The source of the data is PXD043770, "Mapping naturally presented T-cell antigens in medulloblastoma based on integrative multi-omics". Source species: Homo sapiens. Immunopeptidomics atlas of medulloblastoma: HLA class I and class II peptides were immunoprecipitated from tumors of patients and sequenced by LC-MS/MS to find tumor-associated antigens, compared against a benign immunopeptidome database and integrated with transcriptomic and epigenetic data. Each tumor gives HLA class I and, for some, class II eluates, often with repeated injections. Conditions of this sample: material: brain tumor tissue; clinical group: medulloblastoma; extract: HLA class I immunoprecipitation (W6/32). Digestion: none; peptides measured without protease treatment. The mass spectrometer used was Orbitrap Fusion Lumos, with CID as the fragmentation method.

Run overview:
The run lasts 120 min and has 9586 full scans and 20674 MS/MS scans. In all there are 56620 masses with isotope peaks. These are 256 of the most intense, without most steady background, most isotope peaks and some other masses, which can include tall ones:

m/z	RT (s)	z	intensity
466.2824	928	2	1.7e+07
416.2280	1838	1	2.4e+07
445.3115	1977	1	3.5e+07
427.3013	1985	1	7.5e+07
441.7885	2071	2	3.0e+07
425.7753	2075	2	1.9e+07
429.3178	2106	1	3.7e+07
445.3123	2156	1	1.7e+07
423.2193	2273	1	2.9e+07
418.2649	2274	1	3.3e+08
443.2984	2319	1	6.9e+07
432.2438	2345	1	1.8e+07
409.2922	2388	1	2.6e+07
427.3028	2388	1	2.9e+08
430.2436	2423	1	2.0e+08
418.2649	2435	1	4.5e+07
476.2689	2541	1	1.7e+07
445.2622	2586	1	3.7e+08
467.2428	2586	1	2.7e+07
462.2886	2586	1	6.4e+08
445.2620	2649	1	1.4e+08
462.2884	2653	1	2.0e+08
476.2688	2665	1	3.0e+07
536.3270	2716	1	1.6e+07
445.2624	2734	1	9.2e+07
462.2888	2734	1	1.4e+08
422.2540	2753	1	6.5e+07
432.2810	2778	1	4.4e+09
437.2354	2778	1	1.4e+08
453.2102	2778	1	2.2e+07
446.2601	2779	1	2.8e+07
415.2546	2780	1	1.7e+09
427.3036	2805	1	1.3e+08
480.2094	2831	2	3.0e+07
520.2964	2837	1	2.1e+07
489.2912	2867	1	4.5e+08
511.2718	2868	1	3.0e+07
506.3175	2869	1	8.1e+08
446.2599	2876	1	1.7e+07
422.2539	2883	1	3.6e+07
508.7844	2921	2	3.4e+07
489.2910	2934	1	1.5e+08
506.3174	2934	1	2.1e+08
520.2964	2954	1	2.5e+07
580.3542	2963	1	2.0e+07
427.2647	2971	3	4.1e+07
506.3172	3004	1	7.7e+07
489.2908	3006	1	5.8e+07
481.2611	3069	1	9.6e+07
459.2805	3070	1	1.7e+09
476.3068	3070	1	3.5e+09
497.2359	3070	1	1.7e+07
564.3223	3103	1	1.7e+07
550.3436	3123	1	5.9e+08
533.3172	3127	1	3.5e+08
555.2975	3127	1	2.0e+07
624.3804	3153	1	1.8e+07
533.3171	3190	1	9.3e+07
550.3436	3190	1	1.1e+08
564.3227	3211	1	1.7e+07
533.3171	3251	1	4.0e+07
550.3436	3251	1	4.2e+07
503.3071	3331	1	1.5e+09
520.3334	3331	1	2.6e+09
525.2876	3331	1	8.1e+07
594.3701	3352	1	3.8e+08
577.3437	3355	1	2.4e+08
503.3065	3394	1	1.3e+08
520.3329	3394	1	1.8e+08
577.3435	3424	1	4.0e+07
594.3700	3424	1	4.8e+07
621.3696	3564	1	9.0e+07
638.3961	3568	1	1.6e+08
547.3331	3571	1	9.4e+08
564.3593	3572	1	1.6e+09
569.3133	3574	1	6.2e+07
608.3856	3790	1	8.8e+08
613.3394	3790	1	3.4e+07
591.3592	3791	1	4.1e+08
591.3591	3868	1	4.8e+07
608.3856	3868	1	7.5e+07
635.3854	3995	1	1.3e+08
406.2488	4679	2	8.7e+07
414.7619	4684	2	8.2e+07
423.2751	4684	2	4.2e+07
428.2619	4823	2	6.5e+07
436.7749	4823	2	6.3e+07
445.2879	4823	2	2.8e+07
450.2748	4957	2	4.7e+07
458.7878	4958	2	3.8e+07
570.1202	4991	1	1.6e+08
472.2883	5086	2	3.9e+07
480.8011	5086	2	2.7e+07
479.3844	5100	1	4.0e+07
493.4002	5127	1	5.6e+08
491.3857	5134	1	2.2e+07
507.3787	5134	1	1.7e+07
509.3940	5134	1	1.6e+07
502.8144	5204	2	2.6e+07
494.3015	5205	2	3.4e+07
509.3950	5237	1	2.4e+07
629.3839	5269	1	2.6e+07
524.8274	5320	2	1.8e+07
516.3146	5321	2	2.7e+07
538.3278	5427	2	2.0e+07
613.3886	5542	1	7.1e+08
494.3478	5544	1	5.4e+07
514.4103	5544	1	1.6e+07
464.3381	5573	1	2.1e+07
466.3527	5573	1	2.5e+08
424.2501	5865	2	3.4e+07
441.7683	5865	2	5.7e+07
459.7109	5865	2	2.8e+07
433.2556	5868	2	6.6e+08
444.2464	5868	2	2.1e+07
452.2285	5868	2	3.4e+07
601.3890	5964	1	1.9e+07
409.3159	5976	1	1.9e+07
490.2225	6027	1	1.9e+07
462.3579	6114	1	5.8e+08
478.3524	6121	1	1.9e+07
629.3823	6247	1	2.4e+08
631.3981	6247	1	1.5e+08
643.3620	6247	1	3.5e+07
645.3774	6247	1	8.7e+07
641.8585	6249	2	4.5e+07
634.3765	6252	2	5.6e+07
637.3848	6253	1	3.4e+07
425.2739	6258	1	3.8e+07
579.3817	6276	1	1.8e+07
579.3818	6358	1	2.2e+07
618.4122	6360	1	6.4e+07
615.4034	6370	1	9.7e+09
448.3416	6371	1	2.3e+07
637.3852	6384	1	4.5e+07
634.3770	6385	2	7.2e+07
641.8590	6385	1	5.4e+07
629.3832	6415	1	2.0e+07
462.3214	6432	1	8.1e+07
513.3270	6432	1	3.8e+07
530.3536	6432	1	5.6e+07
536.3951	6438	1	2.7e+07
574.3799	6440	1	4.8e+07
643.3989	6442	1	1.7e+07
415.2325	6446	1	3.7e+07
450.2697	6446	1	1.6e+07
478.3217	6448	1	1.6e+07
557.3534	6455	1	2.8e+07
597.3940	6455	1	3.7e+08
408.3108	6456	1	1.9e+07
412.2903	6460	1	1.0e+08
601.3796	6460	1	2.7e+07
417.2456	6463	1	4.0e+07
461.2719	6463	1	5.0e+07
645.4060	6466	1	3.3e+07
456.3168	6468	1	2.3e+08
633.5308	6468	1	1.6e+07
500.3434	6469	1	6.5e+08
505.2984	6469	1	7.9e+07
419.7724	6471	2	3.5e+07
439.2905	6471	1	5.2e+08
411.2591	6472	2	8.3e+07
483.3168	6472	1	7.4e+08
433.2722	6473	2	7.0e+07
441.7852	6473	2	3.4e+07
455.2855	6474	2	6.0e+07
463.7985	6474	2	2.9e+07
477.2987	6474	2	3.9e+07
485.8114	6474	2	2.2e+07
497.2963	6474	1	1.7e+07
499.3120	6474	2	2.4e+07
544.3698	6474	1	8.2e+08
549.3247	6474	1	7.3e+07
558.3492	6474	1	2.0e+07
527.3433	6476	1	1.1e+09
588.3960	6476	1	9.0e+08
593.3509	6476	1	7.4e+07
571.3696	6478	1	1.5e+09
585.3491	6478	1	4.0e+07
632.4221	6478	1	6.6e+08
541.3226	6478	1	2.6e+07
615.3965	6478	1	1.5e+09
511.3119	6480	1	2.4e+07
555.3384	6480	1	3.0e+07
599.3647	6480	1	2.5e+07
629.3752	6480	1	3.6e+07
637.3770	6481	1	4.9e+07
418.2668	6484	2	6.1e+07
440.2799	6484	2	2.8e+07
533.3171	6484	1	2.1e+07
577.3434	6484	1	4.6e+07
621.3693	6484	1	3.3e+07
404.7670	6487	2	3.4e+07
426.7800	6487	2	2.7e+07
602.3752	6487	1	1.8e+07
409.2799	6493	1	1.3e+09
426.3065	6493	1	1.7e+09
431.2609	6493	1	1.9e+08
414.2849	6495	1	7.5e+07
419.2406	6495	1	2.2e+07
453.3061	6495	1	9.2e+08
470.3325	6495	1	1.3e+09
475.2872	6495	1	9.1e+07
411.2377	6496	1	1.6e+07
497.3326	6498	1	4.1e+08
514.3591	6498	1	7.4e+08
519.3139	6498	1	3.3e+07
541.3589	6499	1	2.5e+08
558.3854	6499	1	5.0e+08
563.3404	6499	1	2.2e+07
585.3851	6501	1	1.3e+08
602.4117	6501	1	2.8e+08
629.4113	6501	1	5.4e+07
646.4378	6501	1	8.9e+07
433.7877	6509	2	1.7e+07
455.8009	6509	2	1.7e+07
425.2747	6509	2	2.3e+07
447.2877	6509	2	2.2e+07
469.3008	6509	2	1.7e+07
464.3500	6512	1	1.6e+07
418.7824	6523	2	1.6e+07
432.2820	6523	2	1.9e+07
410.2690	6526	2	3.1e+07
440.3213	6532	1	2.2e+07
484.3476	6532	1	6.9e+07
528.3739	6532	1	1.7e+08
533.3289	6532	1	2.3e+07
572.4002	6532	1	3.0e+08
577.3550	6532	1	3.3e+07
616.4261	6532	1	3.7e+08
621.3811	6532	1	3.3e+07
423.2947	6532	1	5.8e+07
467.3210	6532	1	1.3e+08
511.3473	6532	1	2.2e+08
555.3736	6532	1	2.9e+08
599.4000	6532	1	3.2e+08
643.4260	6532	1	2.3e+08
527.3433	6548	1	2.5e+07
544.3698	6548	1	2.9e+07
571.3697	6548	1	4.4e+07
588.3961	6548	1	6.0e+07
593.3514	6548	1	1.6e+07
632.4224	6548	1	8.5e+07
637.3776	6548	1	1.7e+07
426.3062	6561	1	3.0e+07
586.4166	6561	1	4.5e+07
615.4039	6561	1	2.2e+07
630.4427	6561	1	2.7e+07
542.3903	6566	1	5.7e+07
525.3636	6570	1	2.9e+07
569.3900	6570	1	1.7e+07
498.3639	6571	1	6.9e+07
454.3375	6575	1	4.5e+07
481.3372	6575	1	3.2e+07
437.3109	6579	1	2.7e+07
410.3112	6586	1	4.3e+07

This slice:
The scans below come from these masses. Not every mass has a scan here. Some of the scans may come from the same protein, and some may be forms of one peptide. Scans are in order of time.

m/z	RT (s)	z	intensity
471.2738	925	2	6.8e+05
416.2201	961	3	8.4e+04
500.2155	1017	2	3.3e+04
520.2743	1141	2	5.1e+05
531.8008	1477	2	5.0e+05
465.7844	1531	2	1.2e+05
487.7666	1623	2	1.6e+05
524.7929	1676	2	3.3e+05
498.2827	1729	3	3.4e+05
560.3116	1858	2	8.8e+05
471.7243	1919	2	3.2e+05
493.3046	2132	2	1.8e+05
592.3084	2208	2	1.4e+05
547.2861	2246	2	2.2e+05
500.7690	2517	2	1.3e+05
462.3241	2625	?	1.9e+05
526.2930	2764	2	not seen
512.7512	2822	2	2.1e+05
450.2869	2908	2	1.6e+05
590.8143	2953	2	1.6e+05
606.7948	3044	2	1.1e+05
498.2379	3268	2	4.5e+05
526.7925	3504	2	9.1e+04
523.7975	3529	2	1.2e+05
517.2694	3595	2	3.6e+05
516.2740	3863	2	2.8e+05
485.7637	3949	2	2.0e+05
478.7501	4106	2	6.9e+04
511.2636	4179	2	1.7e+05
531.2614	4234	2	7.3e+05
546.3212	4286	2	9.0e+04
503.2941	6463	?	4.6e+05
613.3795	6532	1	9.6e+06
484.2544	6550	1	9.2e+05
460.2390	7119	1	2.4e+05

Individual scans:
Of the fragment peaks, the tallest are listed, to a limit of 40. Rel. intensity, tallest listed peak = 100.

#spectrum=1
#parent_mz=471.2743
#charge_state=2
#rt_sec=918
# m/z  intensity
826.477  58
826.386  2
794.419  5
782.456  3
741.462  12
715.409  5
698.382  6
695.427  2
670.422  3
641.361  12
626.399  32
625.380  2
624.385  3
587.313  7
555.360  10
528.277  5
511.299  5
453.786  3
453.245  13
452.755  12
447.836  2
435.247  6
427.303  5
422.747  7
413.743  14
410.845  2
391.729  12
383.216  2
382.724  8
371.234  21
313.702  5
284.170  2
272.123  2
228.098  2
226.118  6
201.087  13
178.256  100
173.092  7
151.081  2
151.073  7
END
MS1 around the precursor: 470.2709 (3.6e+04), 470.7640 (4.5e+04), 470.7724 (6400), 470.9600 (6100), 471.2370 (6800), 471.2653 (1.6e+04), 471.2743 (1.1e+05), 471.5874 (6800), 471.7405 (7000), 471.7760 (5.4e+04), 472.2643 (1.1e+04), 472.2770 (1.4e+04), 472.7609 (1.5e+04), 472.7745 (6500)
Ranked matches:
  AEAQKLGKP | 99%
Source protein: TP53-binding protein 1 (TP53BP1, Q12888)
Ions assigned: a2 (173.092); b2 (201.087); b3 (272.123); y7++ (371.234); b8++ (413.743); internal-KLGK (427.303); b5 (528.277); b6 (641.361); y6 (670.422); b7 (698.382); y7 (741.462); b8 (826.477)

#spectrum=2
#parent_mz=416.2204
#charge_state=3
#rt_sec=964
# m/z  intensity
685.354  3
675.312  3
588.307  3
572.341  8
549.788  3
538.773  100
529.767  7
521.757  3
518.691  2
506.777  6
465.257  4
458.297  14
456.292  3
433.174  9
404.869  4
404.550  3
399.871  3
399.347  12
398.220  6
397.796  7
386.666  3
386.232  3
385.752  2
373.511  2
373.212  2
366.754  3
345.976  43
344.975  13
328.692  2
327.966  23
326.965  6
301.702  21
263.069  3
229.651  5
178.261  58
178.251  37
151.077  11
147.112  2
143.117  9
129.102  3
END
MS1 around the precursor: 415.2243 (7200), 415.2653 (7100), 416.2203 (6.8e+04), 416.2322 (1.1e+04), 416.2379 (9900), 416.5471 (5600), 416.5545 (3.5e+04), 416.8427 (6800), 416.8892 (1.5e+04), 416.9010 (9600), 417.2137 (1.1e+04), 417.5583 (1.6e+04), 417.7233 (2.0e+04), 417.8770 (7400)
Ranked matches:
  AVM[Oxidation]DNKNPTIK | 99%
Source protein: Cytoskeleton-associated protein 5 (CKAP5, Q14008)
Ions assigned: y1-H2O (129.102); a2 (143.117); y1 (147.112); y4++ (229.651); b7-NH3++ (386.666); b4 (433.174); y4 (458.297); y8++ (465.257); y9-CH4SO++ (506.777); y9-H2O++ (529.767); y9++ (538.773); y5 (572.341); y10++ (588.307); b6 (675.312)

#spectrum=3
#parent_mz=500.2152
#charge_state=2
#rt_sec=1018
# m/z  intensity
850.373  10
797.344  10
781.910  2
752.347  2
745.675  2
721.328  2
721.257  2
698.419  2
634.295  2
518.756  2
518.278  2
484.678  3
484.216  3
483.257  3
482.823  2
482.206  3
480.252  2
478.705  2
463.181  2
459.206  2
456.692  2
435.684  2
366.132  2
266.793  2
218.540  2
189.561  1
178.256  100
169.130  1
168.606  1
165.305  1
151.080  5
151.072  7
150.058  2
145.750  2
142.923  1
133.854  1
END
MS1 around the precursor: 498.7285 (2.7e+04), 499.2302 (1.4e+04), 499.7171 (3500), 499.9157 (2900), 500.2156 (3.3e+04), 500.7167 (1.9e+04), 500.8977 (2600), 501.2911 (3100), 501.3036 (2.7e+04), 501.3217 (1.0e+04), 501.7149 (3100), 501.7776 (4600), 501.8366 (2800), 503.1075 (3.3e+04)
Ranked matches:
  MASRTSSEM | 75%
Source protein: Thioredoxin-interacting protein (TXNIP, Q9H3M7), if the peptide is right
Ions assigned: y1 (150.058); y3 (366.132); b6 (634.295); b7 (721.328); y7 (797.344); b8 (850.373)

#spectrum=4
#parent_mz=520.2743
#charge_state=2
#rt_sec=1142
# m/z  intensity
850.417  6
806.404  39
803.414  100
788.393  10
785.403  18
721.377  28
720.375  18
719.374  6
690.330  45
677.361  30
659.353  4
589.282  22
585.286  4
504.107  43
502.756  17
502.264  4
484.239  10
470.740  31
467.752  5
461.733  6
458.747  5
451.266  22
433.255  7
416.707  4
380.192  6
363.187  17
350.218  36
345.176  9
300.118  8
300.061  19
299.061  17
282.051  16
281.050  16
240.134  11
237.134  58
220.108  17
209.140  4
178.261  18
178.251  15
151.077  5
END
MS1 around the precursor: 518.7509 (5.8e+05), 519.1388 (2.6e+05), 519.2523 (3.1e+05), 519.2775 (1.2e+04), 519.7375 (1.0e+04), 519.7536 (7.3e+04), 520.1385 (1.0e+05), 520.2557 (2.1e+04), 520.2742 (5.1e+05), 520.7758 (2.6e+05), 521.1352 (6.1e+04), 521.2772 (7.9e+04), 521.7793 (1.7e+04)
Ranked matches:
  VHLTPEEKS | 99%
Source protein: Hemoglobin subunit beta (HBB, P68871) (or a close relative)
Ions assigned: a2 (209.140); b2 (237.134); y3-H2O (345.176); b3 (350.218); y3 (363.187); b4-H2O (433.255); b4 (451.266); b8-H2O++ (458.747); y8-H2O++ (461.733); b8++ (467.752); y8++ (470.740); internal-PEEK (484.239); y5 (589.282); b6-H2O (659.353); b6 (677.361); y6 (690.330); y7-H2O (785.403); b7-H2O (788.393); y7 (803.414); b7 (806.404)

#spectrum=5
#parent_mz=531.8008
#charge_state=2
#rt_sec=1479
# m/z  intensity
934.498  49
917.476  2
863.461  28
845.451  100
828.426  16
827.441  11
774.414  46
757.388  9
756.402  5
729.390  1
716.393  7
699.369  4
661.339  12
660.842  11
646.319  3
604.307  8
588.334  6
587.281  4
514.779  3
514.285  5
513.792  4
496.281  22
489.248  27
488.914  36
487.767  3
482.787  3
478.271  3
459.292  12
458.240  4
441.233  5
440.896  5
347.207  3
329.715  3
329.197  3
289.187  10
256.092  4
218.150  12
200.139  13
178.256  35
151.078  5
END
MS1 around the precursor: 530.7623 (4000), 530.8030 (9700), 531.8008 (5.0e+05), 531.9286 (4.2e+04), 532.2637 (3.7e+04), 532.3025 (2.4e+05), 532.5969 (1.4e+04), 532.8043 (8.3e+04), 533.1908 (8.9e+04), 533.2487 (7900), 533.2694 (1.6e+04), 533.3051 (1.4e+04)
Ranked matches:
  KAFQEGIAKA | 99%
Source protein: Tyrosine-protein kinase BAZ1B (BAZ1B, Q9UIG0)
Ions assigned: b2 (200.139); y2 (218.150); y3 (289.187); b3-H2O (329.197); b3 (347.207); b4-NH3 (458.240); y5 (459.292); b9-H2O++ (478.271); b5-NH3 (587.281); y6 (588.334); b5 (604.307); y7-NH3 (699.369); y7 (716.393); b7-H2O (756.402); b7-NH3 (757.388); b7 (774.414); b8-H2O (827.441); b8-NH3 (828.426); b8 (845.451); y8 (863.461); y9-NH3 (917.476); y9 (934.498)

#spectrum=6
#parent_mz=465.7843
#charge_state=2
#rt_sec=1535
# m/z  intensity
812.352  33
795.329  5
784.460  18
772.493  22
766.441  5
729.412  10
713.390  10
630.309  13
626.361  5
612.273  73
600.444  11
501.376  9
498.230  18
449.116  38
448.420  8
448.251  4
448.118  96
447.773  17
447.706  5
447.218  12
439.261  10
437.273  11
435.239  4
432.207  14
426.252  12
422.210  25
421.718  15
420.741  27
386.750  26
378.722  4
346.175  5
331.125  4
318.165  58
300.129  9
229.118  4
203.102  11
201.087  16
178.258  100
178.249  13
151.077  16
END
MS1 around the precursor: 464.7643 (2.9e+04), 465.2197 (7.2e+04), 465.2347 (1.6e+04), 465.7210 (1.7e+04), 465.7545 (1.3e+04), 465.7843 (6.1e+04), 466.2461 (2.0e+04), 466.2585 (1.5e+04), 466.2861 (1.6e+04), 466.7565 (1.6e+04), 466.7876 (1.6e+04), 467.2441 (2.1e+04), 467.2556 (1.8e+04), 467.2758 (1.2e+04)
Ranked matches:
  GTGDVKLLK | 90%
Source protein: Ran-specific GTPase-activating protein (RANBP1, P43487)
Ions assigned: b4 (331.125); y7++ (386.750); y8++ (437.273); y4 (501.376); y5 (600.444); b8-H2O (766.441); y7 (772.493); b8 (784.460)
Further peaks fit a co-eluting peptide: GQNPTNAEV, charge 2, m/z 465.22; its peaks: b3 (300.129); y3 (318.165); y4 (432.207); b5 (498.230); b6 (612.273); y6 (630.309); b8 (812.352)

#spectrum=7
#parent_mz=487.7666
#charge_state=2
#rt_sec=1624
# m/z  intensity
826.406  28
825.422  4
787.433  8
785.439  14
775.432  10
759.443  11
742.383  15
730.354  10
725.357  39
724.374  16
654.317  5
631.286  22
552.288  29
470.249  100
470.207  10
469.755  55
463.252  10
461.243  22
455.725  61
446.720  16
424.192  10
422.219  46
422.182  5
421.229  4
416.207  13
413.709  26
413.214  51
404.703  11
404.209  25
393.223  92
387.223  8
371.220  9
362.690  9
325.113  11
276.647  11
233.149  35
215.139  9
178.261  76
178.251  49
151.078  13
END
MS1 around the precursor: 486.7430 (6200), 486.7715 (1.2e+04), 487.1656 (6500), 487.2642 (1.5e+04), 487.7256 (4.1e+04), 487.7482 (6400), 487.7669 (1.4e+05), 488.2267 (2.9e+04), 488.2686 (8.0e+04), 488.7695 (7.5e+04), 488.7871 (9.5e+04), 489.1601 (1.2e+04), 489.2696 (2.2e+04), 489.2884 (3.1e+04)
Ranked matches:
  QAVRDTATL | 90%
Source protein: Intermembrane lipid transfer protein VPS13D (VPS13D, Q5THJ4)
Ions assigned: y2-H2O (215.139); y2 (233.149); b5-H2O++ (276.647); b7-H2O++ (362.690); y4-H2O (387.223); b8-H2O++ (413.214); b8-NH3++ (413.709); b8++ (422.219); b5-H2O (552.288); b6-NH3 (654.317); b7-H2O (724.374); b7-NH3 (725.357); b7 (742.383); y7 (775.432); b8-H2O (825.422); b8-NH3 (826.406)

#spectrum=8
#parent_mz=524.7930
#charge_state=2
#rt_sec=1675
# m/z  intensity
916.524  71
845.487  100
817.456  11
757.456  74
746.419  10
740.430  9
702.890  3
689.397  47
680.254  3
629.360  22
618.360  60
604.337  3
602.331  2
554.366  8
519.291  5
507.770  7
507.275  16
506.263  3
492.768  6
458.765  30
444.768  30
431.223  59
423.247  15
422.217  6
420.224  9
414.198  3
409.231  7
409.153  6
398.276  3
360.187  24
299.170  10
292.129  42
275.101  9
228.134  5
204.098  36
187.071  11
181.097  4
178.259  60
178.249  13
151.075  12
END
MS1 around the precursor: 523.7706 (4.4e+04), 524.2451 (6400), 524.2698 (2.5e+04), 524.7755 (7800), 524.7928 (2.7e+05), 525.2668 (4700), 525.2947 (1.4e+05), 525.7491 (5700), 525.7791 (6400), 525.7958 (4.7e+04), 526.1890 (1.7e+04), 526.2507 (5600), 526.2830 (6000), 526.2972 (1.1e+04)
Ranked matches:
  YQKVVAGVAN | 99%
Source protein: Hemoglobin subunit beta (HBB, P68871) (or a close relative)
Ions assigned: y2-NH3 (187.071); y2 (204.098); internal-VAG (228.134); b2-NH3 (275.101); b2 (292.129); internal-AGVA (299.170); y4 (360.187); internal-KVVA (398.276); y5-NH3 (414.198); b3 (420.224); b8++ (423.247); y5 (431.223); b9++ (458.765); b4 (519.291); b5 (618.360); y7 (629.360); b6 (689.397); y8-NH3 (740.430); b7 (746.419); y8 (757.456); b8 (845.487); b9 (916.524)

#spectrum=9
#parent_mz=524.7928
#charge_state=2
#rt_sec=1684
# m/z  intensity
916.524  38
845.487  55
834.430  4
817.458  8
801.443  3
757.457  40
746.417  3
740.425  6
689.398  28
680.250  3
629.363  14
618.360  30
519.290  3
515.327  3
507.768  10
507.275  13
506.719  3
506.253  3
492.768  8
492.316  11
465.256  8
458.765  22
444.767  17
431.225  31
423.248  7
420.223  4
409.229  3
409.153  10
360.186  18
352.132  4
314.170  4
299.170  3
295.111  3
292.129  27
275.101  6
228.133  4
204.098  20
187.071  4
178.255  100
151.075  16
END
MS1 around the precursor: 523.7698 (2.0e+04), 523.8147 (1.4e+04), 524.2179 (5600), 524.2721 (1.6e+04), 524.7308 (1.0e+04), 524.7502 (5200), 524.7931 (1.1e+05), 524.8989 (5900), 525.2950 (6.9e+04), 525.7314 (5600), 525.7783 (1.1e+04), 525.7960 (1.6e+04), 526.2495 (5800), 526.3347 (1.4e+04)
The same precursor as scan 8 and at about the same time. Recurring here: that scan's b8++, b9, b9++, y2, y4, y5, y7 and y8.
Ranked matches:
  YQKVVAGVAN | 99%
Source protein: Hemoglobin subunit beta (HBB, P68871) (or a close relative)
Ions assigned: y2-NH3 (187.071); y2 (204.098); internal-VAG (228.133); b2-NH3 (275.101); b2 (292.129); internal-AGVA (299.170); y4 (360.186); b3 (420.223); b8++ (423.248); y5 (431.225); b9++ (458.765); b4 (519.290); b5 (618.360); y7 (629.363); b6 (689.398); y8-NH3 (740.425); b7 (746.417); y8 (757.457); b8 (845.487); b9 (916.524)

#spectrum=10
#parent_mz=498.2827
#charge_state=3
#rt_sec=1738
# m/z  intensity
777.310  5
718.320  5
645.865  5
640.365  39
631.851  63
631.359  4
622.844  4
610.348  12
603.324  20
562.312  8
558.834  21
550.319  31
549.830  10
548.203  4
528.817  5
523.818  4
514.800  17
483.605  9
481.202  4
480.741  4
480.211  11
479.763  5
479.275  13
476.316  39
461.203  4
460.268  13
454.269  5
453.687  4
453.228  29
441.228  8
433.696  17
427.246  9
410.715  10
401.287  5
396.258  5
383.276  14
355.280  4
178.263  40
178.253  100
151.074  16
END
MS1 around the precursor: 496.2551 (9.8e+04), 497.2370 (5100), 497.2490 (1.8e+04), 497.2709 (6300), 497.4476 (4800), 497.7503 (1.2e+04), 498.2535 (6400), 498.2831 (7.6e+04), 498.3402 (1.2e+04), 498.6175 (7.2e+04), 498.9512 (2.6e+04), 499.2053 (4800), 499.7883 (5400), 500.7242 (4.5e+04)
Ranked matches: unidentified

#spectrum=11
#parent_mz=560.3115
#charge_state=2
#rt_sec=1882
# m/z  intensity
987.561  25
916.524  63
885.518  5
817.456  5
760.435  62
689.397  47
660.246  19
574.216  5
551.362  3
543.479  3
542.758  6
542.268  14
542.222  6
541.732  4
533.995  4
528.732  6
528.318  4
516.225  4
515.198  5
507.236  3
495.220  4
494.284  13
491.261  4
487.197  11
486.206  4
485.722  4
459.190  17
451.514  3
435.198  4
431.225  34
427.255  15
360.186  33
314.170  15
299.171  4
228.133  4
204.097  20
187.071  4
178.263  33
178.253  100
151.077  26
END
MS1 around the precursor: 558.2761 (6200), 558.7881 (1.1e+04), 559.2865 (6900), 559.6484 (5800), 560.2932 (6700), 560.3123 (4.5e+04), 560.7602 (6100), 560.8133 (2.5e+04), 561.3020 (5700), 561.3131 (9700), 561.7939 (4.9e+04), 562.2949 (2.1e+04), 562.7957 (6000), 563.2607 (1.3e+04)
Against scan 8, this peptide measures about 71.04 Da heavier. Recurring here: that scan's y2, y4 and y5. Moved by the same mass: scan 8's b3 to 491.261 (b4 here), b5 to 689.397 (b6 here), b6 to 760.435 (b7 here), b7 to 817.456 (b8 here), b8 to 916.524 (b9 here).
Ranked matches:
  AYQKVVAGVAN | 99%
Source protein: Hemoglobin subunit beta (HBB, P68871) (or a close relative)
Ions assigned: y2-NH3 (187.071); y2 (204.097); internal-VAG (228.133); internal-AGVA (299.171); y4 (360.186); y5 (431.225); b4 (491.261); b10++ (494.284); b6 (689.397); b7 (760.435); b8 (817.456); y9 (885.518); b9 (916.524); b10 (987.561)

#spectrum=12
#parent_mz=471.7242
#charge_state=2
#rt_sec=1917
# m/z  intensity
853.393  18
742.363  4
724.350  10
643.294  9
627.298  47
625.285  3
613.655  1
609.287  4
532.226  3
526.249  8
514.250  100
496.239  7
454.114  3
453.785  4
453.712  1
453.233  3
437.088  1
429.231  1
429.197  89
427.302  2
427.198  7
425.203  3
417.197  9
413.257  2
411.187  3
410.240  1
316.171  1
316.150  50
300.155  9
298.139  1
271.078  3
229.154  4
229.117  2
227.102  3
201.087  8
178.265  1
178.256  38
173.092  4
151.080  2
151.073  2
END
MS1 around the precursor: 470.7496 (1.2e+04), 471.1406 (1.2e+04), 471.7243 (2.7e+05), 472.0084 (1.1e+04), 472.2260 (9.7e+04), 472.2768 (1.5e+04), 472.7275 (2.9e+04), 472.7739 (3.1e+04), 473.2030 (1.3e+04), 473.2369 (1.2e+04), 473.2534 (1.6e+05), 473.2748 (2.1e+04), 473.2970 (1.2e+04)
Ranked matches:
  AEVEPTPEA | 99%
Source protein: Protein HEXIM1 (HEXIM1, O94992)
Ions assigned: a2 (173.092); b2 (201.087); internal-EP (227.102); internal-EV (229.117); y3-H2O (298.139); b3 (300.155); y3 (316.150); b4-H2O (411.187); y4 (417.197); internal-EPTP (425.203); b4 (429.197); y5-H2O (496.239); y5 (514.250); b5 (526.249); b6-H2O (609.287); y6-H2O (625.285); b6 (627.298); y6 (643.294); b7 (724.350); y7 (742.363); b8 (853.393)

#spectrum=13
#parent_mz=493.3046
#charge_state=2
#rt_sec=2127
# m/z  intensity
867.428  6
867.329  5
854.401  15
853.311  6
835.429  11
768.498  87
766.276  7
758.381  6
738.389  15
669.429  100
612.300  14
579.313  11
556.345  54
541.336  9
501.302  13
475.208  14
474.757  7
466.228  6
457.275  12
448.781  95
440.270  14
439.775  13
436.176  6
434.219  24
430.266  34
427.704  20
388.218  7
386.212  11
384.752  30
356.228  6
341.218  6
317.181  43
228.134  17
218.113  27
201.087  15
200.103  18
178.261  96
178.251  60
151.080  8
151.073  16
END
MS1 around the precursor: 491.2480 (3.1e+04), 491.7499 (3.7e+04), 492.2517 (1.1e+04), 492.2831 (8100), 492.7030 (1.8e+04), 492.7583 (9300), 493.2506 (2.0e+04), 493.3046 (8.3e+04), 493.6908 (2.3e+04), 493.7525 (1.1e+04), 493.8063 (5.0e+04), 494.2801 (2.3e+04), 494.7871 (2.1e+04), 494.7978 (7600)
Ranked matches:
  KTVQVIVQA | 99%
Source protein: Autophagy-related protein 13 (ATG13, O75143)
Ions assigned: y2-H2O (200.103); y2-NH3 (201.087); y2 (218.113); internal-VQ (228.134); y3 (317.181); internal-QVI (341.218); b7++ (384.752); y4 (430.266); b8-H2O++ (439.775); b8-NH3++ (440.270); b8++ (448.781); b4 (457.275); b5 (556.345); b6 (669.429); b7 (768.498)

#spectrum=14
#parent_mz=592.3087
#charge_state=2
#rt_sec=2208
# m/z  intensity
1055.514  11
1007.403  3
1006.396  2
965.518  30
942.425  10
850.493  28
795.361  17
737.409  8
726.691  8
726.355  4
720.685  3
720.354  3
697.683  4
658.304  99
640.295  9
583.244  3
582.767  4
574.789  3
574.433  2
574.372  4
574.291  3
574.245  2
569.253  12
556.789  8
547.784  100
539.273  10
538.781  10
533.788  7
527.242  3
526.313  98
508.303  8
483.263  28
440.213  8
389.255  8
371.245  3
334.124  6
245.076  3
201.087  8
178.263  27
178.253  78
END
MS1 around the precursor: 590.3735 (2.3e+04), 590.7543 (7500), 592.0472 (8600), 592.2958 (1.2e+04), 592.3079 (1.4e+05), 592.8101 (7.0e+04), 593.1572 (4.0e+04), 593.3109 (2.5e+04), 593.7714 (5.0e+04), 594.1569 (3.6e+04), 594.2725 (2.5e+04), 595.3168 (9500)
Ranked matches:
  KIFHPNIDEA | 99%
Source protein: Ubiquitin-conjugating enzyme E2 H (UBE2H, P62256)
Ions assigned: y2-H2O (201.087); internal-DE (245.076); y3 (334.124); b3-H2O (371.245); b3 (389.255); internal-PNID (440.213); b8++ (483.263); b4-H2O (508.303); b4 (526.313); b9-H2O++ (538.781); b9-NH3++ (539.273); b9++ (547.784); internal-PNIDE (569.253); y6-H2O (640.295); y6 (658.304); b6 (737.409); y7 (795.361); b7 (850.493); y8 (942.425); b8 (965.518); y9 (1055.514)

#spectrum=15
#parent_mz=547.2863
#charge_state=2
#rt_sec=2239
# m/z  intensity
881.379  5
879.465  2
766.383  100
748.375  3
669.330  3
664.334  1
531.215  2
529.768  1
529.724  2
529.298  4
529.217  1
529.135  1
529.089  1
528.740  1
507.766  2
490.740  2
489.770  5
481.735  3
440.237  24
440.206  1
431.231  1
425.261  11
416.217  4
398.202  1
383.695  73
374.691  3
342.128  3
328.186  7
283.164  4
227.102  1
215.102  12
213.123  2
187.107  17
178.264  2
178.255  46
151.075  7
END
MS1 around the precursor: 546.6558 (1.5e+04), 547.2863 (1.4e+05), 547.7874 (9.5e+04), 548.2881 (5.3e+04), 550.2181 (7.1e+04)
Ranked matches:
  DVIPEDHRL | 99%
Source protein: Thioredoxin-interacting protein (TXNIP, Q9H3M7)
Ions assigned: a2 (187.107); b2 (215.102); internal-PE (227.102); b3 (328.186); internal-PED (342.128); y6-H2O++ (374.691); y6++ (383.695); y3 (425.261); y7-H2O++ (431.231); y7++ (440.237); b8++ (481.735); y8++ (489.770); y5 (669.330); y6-H2O (748.375); y6 (766.383); y7 (879.465)

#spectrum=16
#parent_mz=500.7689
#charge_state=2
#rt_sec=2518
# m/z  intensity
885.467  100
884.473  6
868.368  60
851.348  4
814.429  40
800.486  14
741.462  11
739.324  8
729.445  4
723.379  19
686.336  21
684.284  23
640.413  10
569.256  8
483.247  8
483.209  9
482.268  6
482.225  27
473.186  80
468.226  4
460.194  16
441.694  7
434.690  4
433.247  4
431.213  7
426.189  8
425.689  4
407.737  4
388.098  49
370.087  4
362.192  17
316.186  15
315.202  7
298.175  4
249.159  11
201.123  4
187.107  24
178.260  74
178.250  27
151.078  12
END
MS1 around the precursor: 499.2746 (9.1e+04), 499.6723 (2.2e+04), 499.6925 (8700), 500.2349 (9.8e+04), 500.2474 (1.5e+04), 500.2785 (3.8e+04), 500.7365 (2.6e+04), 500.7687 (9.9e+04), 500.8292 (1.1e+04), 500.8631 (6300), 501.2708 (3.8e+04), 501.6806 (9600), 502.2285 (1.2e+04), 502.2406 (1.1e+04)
Ranked matches:
  GEIDASLKAP | 35%
  VSKEAADLAP | 15%
More than one peptide fits the precursor and some of the fragments.
Source protein: Neuroblast differentiation-associated protein AHNAK (AHNAK, Q09666), if the peptide is right
Ions assigned (best match): y2 (187.107); y5-H2O++ (249.159); y3-NH3 (298.175); y3 (315.202); y8++ (407.737); b7 (686.336); b8 (814.429); b9 (885.467)

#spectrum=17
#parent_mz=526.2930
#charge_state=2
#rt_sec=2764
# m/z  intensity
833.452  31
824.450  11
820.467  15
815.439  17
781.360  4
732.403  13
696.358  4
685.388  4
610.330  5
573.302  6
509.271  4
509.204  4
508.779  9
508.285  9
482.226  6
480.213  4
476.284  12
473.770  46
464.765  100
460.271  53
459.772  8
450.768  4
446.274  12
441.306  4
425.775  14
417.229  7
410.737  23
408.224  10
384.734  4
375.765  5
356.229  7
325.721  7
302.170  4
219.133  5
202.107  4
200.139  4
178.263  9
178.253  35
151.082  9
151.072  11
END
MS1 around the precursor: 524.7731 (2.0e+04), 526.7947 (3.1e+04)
Ranked matches:
  NLKGTFATLS | 99%
Source protein: Hemoglobin subunit beta (HBB, P68871) (or a close relative)
Ions assigned: a2 (200.139); y2 (219.133); y3-H2O (302.170); b3 (356.229); b8-H2O++ (408.224); b8++ (417.229); b9-H2O++ (464.765); b9++ (473.770); y7 (696.358); b7 (732.403); b8-H2O (815.439); y8 (824.450); b8 (833.452)

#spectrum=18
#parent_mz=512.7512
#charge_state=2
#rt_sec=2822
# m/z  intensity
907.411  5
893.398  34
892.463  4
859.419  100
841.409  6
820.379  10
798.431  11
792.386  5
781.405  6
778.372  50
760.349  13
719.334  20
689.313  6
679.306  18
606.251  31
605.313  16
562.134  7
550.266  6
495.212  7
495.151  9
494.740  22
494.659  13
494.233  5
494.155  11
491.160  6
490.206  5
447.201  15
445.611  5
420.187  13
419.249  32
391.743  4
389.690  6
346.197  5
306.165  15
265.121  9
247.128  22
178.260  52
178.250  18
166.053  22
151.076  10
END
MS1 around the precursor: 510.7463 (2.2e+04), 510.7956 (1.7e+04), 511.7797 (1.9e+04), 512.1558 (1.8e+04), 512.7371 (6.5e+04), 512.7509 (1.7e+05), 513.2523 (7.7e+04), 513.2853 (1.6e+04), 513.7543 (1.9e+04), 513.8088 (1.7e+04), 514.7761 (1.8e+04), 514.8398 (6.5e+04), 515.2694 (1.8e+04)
Ranked matches:
  AGYQGEITSV | 99%
Source protein: Negative elongation factor C/D (NELFCD, Q8IXH7)
Ions assigned: y3 (306.165); y4 (419.249); b4 (420.187); y6 (605.313); b6 (606.251); b7 (719.334); a8 (792.386); b8 (820.379); b9 (907.411)

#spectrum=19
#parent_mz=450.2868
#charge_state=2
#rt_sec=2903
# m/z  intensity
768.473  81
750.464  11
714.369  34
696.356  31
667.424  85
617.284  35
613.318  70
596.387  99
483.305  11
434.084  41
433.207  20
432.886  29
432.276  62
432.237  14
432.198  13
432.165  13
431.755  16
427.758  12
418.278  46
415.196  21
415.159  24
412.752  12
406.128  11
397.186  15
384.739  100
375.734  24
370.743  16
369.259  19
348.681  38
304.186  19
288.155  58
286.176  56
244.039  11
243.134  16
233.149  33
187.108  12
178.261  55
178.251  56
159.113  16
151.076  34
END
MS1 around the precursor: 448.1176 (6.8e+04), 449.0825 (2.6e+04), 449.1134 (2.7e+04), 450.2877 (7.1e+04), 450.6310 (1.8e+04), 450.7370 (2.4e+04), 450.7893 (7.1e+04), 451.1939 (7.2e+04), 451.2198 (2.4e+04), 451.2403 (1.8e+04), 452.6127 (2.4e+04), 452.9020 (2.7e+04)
Ranked matches:
  RVIGGIATI | 99%
Source protein: VPS10 domain-containing receptor SorCS3 (SORCS3, Q9UPU3)
Ions assigned: y2 (233.149); y3-H2O (286.176); y3 (304.186); b3 (369.259); b8-H2O++ (375.734); b8++ (384.739); b5 (483.305); b6 (596.387); b7 (667.424); b8-H2O (750.464); b8 (768.473)

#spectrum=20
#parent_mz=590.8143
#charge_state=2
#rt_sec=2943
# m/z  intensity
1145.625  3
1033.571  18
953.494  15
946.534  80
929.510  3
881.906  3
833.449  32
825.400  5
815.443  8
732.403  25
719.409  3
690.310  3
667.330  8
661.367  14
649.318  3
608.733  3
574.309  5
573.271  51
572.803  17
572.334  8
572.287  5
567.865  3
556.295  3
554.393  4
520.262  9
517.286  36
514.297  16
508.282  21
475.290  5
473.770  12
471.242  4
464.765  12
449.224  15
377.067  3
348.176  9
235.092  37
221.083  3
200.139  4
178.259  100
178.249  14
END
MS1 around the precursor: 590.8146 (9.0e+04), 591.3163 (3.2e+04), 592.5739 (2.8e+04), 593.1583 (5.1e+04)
Against scan 17, this peptide measures about 129.04 Da heavier. Recurring here: scan 17's b7, b8 and b9++. Moved by the same mass: that scan's y2 to 348.176 (y3 here), y7 to 825.400 (y8 here), y8 to 953.494 (y9 here).
Ranked matches:
  NLKGTFATLSE | 99%
Source protein: Hemoglobin subunit beta (HBB, P68871) (or a close relative)
Ions assigned: a2 (200.139); y2 (235.092); y3 (348.176); y4 (449.224); b9-H2O++ (464.765); b9++ (473.770); b10-H2O++ (508.282); b5 (514.297); b10++ (517.286); y5 (520.262); y6-H2O (649.318); b6 (661.367); y6 (667.330); b7 (732.403); b8-H2O (815.443); y8 (825.400); b8 (833.449); b9-NH3 (929.510); b9 (946.534); y9 (953.494); b10 (1033.571)

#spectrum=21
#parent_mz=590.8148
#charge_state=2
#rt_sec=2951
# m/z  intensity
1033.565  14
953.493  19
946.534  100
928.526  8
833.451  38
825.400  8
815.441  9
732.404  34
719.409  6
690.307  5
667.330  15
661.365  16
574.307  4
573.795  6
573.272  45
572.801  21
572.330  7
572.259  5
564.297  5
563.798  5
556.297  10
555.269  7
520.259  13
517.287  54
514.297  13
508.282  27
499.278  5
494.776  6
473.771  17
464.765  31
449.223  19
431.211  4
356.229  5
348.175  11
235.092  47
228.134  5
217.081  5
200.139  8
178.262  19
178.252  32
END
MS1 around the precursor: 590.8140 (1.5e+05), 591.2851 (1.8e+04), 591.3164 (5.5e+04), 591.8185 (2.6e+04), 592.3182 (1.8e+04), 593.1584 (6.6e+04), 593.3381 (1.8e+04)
The same precursor as scan 20 and at about the same time. Shared peaks include scan 20's b10++, y2, y3, y4, y5, y6, y8 and y9.
Ranked matches:
  NLKGTFATLSE | 99%
Source protein: Hemoglobin subunit beta (HBB, P68871) (or a close relative)
Ions assigned: a2 (200.139); y2-H2O (217.081); b2 (228.134); y2 (235.092); y3 (348.175); b3 (356.229); y4-H2O (431.211); y4 (449.223); b9-H2O++ (464.765); b9++ (473.771); b10-H2O++ (508.282); b5 (514.297); b10++ (517.287); y5 (520.259); b6 (661.365); y6 (667.330); b7 (732.404); b8-H2O (815.441); y8 (825.400); b8 (833.451); b9-H2O (928.526); b9 (946.534); y9 (953.493); b10 (1033.565)

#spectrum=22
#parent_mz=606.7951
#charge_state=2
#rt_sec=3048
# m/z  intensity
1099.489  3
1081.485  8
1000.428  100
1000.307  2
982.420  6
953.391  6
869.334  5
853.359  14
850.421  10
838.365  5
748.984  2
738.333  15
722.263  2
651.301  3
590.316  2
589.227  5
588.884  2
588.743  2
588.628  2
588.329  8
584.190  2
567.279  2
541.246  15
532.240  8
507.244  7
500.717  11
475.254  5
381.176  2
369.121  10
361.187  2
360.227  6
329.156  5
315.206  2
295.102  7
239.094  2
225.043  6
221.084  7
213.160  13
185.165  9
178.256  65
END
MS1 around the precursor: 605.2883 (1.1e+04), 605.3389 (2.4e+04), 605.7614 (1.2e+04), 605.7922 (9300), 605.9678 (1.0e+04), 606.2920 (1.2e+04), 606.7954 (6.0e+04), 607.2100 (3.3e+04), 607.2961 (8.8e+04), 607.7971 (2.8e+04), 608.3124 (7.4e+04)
Ranked matches:
  IVFDSEM[Oxidation]DKL | 99%
Source protein: DNA-directed RNA polymerase I subunit RPA1 (POLR1A, O95602)
Ions assigned: a2 (185.165); b2 (213.160); b3 (360.227); b4 (475.254); y8++ (500.717); b9-H2O++ (532.240); b9++ (541.246); y5 (651.301); y6 (738.333); b7 (838.365); y7 (853.359); b8 (953.391); y8-H2O (982.420); y8 (1000.428); b9 (1081.485); y9 (1099.489)

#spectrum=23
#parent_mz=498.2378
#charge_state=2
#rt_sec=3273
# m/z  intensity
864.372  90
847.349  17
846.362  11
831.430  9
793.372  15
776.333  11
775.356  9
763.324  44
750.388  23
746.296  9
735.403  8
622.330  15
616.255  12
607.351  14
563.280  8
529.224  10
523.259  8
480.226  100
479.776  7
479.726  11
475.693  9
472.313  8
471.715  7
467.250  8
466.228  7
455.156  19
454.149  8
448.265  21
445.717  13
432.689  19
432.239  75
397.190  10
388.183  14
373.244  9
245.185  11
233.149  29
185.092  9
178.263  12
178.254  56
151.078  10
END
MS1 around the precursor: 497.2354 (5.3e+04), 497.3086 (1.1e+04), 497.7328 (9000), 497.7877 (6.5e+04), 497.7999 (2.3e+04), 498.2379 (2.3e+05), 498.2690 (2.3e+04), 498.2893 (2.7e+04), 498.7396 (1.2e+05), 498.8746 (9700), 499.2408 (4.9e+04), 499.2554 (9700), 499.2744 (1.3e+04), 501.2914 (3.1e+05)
Ranked matches:
  SPTENSFTL | 99%
Source protein: Ribonucleoside-diphosphate reductase subunit M2 (RRM2, P31350)
Ions assigned: b2 (185.092); y2 (233.149); y4 (467.250); b5 (529.224); y5-H2O (563.280); b6 (616.255); b7-NH3 (746.296); b7 (763.324); y7-H2O (793.372); b8-H2O (846.362); b8-NH3 (847.349); b8 (864.372)

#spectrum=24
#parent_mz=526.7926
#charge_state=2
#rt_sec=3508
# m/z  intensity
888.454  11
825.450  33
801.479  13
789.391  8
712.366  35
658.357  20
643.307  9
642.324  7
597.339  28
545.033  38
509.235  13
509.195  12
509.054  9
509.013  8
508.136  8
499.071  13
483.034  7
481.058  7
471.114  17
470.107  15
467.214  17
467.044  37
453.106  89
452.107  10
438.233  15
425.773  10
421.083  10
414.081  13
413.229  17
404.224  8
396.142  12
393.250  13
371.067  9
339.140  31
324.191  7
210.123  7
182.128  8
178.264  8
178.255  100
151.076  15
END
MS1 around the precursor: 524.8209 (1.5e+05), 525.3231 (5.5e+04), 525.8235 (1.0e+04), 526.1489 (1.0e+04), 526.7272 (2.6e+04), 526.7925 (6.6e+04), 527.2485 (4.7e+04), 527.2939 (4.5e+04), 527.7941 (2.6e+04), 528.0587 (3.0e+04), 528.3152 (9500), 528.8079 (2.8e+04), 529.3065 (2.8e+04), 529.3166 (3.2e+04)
Ranked matches:
  QVIDGFFVK | 99%
Source protein: Structure-specific endonuclease subunit MUS81 (MUS81, Q96NY9)
Ions assigned: b2-H2O (210.123); b3-NH3 (324.191); y3 (393.250); y7-H2O++ (404.224); y7++ (413.229); b4-H2O (438.233); y5 (597.339); b6-H2O (642.324); b6-NH3 (643.307); y6 (712.366); b7-H2O (789.391); y7 (825.450); b8-H2O (888.454)

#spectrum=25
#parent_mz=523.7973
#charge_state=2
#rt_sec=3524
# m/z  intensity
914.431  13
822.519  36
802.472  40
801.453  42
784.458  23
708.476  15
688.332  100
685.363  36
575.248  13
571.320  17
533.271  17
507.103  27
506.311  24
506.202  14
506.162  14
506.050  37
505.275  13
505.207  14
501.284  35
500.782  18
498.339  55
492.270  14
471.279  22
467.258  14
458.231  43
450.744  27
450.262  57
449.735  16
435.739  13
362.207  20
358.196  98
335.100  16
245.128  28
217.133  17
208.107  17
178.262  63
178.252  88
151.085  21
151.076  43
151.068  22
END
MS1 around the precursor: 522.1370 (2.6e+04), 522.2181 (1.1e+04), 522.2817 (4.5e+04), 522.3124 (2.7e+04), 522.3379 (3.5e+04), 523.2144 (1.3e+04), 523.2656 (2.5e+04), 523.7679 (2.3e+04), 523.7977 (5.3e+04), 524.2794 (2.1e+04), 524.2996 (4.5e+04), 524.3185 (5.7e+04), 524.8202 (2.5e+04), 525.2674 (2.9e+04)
Ranked matches:
  FPTDKIVNL | 90%
Source protein: Transcription factor NF-E2 45 kDa subunit (NFE2, Q16621)
Ions assigned: a2 (217.133); b2 (245.128); b8-NH3++ (449.735); y8++ (450.262); b6-NH3 (685.363); y7-H2O (784.458); b7 (801.453); y7 (802.472)

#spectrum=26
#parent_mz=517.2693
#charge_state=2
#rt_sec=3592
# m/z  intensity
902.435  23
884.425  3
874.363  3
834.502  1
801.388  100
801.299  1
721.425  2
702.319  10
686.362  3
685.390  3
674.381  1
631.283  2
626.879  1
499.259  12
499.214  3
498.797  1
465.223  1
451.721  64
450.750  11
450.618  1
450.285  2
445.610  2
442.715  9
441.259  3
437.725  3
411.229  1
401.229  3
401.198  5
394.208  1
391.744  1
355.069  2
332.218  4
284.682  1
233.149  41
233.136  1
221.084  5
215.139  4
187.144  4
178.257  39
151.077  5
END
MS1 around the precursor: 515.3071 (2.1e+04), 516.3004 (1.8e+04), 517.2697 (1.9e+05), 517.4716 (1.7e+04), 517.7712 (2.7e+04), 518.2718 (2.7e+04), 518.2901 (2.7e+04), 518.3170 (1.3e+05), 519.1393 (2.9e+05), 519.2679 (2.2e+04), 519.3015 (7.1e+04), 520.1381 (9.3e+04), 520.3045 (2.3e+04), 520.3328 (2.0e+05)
Ranked matches:
  DPFRDAVTL | 99%
Source protein: E3 ubiquitin-protein ligase TRIM35 (TRIM35, Q9UPQ4)
Ions assigned: y2-H2O (215.139); y2 (233.149); y3 (332.218); b7++ (401.198); internal-PFR (401.229); y7++ (411.229); b8-H2O++ (442.715); y8-H2O++ (450.750); b8++ (451.721); b5 (631.283); y6 (674.381); internal-PFRDAV (686.362); b6 (702.319); b7 (801.388); b8-H2O (884.425); b8 (902.435)

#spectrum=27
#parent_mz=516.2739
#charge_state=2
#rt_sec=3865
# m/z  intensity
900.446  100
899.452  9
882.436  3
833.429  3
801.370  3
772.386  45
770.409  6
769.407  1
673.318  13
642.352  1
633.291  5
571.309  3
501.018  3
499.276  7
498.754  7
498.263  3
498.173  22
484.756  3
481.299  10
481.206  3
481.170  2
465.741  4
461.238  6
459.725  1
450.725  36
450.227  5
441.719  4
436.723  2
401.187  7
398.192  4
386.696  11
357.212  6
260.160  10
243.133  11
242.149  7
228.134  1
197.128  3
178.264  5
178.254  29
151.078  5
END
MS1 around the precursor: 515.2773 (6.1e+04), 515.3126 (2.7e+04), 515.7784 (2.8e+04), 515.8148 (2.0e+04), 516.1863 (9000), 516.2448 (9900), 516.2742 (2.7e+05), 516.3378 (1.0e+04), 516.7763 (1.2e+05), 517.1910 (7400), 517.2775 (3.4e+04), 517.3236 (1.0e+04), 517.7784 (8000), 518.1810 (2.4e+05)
Ranked matches:
  IPYSPDVQI | 85%
Source protein: ER membrane protein complex subunit 1 (EMC1, Q8N766)
Ions assigned: internal-VQ (228.134); y2-H2O (242.149); y2-NH3 (243.133); y2 (260.160); b4 (461.238); y5 (571.309); b6 (673.318); b7 (772.386); b8-H2O (882.436); b8 (900.446)

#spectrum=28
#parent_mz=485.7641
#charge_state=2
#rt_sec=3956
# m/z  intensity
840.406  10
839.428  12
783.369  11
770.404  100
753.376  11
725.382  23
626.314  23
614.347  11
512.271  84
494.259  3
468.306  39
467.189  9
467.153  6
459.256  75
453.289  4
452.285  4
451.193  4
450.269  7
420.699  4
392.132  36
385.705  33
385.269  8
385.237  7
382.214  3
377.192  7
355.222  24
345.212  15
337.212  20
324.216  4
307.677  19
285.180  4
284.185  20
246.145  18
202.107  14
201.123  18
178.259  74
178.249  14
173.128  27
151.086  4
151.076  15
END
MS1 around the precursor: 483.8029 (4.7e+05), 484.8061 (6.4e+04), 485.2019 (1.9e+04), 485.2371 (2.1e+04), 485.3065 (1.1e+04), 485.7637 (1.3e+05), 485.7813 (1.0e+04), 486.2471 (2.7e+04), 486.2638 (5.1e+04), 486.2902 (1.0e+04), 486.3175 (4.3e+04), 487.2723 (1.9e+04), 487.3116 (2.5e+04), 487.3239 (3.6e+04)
Ranked matches:
  SIPDVNVNL | 99%
Source protein: Neuroblast differentiation-associated protein AHNAK (AHNAK, Q09666)
Ions assigned: a2 (173.128); b2 (201.123); y2 (246.145); y3 (345.212); y4 (459.256); b5-H2O (494.259); b5 (512.271); b6 (626.314); b7 (725.382); y7-NH3 (753.376); y7 (770.404); b8 (839.428)

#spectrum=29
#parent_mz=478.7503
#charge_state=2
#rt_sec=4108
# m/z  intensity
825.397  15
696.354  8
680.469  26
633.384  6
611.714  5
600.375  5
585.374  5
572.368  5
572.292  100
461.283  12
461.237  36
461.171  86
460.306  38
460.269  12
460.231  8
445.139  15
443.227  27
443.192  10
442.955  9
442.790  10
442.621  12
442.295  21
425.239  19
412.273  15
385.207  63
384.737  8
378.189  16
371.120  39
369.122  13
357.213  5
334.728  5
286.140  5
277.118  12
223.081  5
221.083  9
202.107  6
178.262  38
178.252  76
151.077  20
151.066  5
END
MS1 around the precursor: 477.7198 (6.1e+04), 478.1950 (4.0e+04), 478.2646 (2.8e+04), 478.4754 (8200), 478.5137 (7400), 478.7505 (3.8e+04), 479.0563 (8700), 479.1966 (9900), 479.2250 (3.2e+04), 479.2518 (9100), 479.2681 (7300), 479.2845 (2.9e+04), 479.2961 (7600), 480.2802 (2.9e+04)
Ranked matches:
  GVEVPDVEL | 95%
Source protein: Neuroblast differentiation-associated protein AHNAK (AHNAK, Q09666)
Ions assigned: b3 (286.140); a4 (357.213); b4 (385.207); internal-VEVP (425.239); y5 (572.292); b7 (696.354); b8 (825.397)

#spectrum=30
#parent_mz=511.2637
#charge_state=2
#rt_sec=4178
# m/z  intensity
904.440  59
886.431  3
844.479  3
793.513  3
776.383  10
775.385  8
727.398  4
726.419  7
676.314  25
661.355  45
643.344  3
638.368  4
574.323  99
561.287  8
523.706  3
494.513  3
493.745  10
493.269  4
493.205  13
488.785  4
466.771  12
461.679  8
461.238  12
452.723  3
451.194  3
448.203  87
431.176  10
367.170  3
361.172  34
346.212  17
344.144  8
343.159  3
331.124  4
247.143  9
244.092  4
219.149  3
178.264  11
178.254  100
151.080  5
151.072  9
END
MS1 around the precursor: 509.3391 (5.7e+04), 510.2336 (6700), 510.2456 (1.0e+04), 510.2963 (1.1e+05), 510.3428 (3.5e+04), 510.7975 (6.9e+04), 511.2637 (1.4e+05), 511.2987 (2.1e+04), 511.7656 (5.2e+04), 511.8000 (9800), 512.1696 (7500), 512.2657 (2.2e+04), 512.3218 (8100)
Ranked matches:
  FVVDLSDQV | 99%
Source protein: 26S proteasome regulatory subunit 7 (PSMC2, P35998)
Ions assigned: a2 (219.149); internal-DQ (244.092); b2 (247.143); internal-SDQ (331.124); y3-H2O (343.159); y3-NH3 (344.144); b3 (346.212); y3 (361.172); y4-NH3 (431.176); y4 (448.203); b4 (461.238); y5 (561.287); b5 (574.323); b6-H2O (643.344); b6 (661.355); y6 (676.314); y7 (775.385); b7 (776.383); b8-H2O (886.431); b8 (904.440)

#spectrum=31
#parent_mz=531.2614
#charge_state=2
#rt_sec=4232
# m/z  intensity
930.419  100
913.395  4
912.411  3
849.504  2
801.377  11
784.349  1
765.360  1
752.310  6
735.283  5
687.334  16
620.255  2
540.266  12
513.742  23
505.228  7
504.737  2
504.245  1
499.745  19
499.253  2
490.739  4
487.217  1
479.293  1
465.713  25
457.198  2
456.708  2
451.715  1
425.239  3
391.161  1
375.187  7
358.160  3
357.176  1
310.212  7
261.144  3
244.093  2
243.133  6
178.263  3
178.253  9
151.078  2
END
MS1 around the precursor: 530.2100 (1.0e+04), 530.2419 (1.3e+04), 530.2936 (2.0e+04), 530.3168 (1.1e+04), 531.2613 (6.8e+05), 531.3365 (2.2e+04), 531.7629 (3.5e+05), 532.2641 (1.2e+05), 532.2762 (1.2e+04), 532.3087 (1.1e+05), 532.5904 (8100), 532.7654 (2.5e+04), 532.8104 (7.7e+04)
Ranked matches:
  LPVDDFNEL | 98%
Source protein: Transcription factor NF-E2 45 kDa subunit (NFE2, Q16621)
Ions assigned: y2-H2O (243.133); internal-NE (244.093); y2 (261.144); b3 (310.212); y3-H2O (357.176); y3-NH3 (358.160); y3 (375.187); internal-FNE (391.161); b4 (425.239); y4-H2O (504.245); y4-NH3 (505.228); b5 (540.266); y5-NH3 (620.255); b6 (687.334); y6-NH3 (735.283); y6 (752.310); b7-NH3 (784.349); b7 (801.377); b8-H2O (912.411); b8-NH3 (913.395); b8 (930.419)

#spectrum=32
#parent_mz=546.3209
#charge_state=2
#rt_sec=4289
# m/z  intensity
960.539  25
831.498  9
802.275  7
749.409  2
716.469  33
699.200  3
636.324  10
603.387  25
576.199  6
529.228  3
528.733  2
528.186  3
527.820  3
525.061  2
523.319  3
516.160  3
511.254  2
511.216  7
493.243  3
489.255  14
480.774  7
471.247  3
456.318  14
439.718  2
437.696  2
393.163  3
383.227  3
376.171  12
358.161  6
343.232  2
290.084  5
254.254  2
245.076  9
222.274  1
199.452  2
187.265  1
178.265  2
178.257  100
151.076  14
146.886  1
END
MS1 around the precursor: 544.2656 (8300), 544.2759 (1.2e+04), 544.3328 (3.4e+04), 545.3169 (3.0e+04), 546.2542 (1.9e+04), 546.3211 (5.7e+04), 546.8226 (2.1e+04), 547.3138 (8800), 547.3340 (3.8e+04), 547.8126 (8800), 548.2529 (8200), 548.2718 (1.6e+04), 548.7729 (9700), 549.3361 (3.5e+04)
Ranked matches:
  KTILFIDEI | 99%
Source protein: ATPase WRNIP1 (WRNIP1, Q96S55)
Ions assigned: internal-DE (245.076); b3 (343.232); y3-H2O (358.161); y3 (376.171); b4 (456.318); y4-H2O (471.247); b8++ (480.774); y4 (489.255); b5 (603.387); y5 (636.324); b6 (716.469); y6 (749.409); b7 (831.498); b8 (960.539)

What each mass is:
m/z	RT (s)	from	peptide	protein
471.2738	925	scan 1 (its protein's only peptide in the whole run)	AEAQKLGKP	TP53BP1 (rests on one peptide)
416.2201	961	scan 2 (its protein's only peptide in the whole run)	AVM[Oxidation]DNKNPTIK	CKAP5 (rests on one peptide)
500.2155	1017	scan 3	MASRTSSEM (uncertain)	TXNIP, if the peptide is right
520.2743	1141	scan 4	VHLTPEEKS	HBB (or a close relative)
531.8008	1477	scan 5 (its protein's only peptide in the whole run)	KAFQEGIAKA	BAZ1B (rests on one peptide)
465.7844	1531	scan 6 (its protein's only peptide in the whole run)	GTGDVKLLK	RANBP1 (rests on one peptide)
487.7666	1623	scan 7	QAVRDTATL	VPS13D
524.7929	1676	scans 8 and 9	YQKVVAGVAN	HBB (or a close relative)
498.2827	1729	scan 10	unknown	-
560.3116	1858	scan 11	AYQKVVAGVAN	HBB (or a close relative)
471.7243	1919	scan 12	AEVEPTPEA	HEXIM1
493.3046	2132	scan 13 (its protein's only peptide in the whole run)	KTVQVIVQA	ATG13 (rests on one peptide)
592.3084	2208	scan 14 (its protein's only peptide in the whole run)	KIFHPNIDEA	UBE2H (rests on one peptide)
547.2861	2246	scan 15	DVIPEDHRL	TXNIP
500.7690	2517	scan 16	GEIDASLKAP (only a guess)	AHNAK, if the peptide is right
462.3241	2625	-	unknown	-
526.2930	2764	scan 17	NLKGTFATLS	HBB (or a close relative)
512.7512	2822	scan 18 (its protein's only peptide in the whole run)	AGYQGEITSV	NELFCD (rests on one peptide)
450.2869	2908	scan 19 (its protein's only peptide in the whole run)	RVIGGIATI	SORCS3 (rests on one peptide)
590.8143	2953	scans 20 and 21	NLKGTFATLSE	HBB (or a close relative)
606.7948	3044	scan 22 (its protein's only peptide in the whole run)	IVFDSEM[Oxidation]DKL	POLR1A (rests on one peptide)
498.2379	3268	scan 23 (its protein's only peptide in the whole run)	SPTENSFTL	RRM2 (rests on one peptide)
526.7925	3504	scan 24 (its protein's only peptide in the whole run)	QVIDGFFVK	MUS81 (rests on one peptide)
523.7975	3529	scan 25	FPTDKIVNL	NFE2
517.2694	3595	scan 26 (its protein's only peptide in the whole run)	DPFRDAVTL	TRIM35 (rests on one peptide)
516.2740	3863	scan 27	IPYSPDVQI	EMC1
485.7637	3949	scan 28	SIPDVNVNL	AHNAK
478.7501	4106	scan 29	GVEVPDVEL	AHNAK
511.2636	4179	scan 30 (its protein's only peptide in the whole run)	FVVDLSDQV	PSMC2 (rests on one peptide)
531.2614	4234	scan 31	LPVDDFNEL	NFE2
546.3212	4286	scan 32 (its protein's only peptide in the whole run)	KTILFIDEI	WRNIP1 (rests on one peptide)
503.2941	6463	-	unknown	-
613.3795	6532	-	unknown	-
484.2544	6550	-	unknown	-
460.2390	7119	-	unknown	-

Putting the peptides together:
- Scans 4, 8, 9, 11, 17, 20 and 21: 5 peptides of Hemoglobin subunit beta (HBB, P68871). These scans cover residues 2-10, 81-91 and 130-140 of its 147 residues. 2 of the peptides could also come from a close relative.
- Scans 25 and 31: 2 peptides of Transcription factor NF-E2 45 kDa subunit (NFE2, Q16621). These scans cover residues 237-253 of its 373 residues.
- Scans 28 and 29: 2 peptides of Neuroblast differentiation-associated protein AHNAK (AHNAK, Q09666). These scans cover residues 1890-1898 and 5195-5203 of its 5890 residues. Scan 16 may belong here too.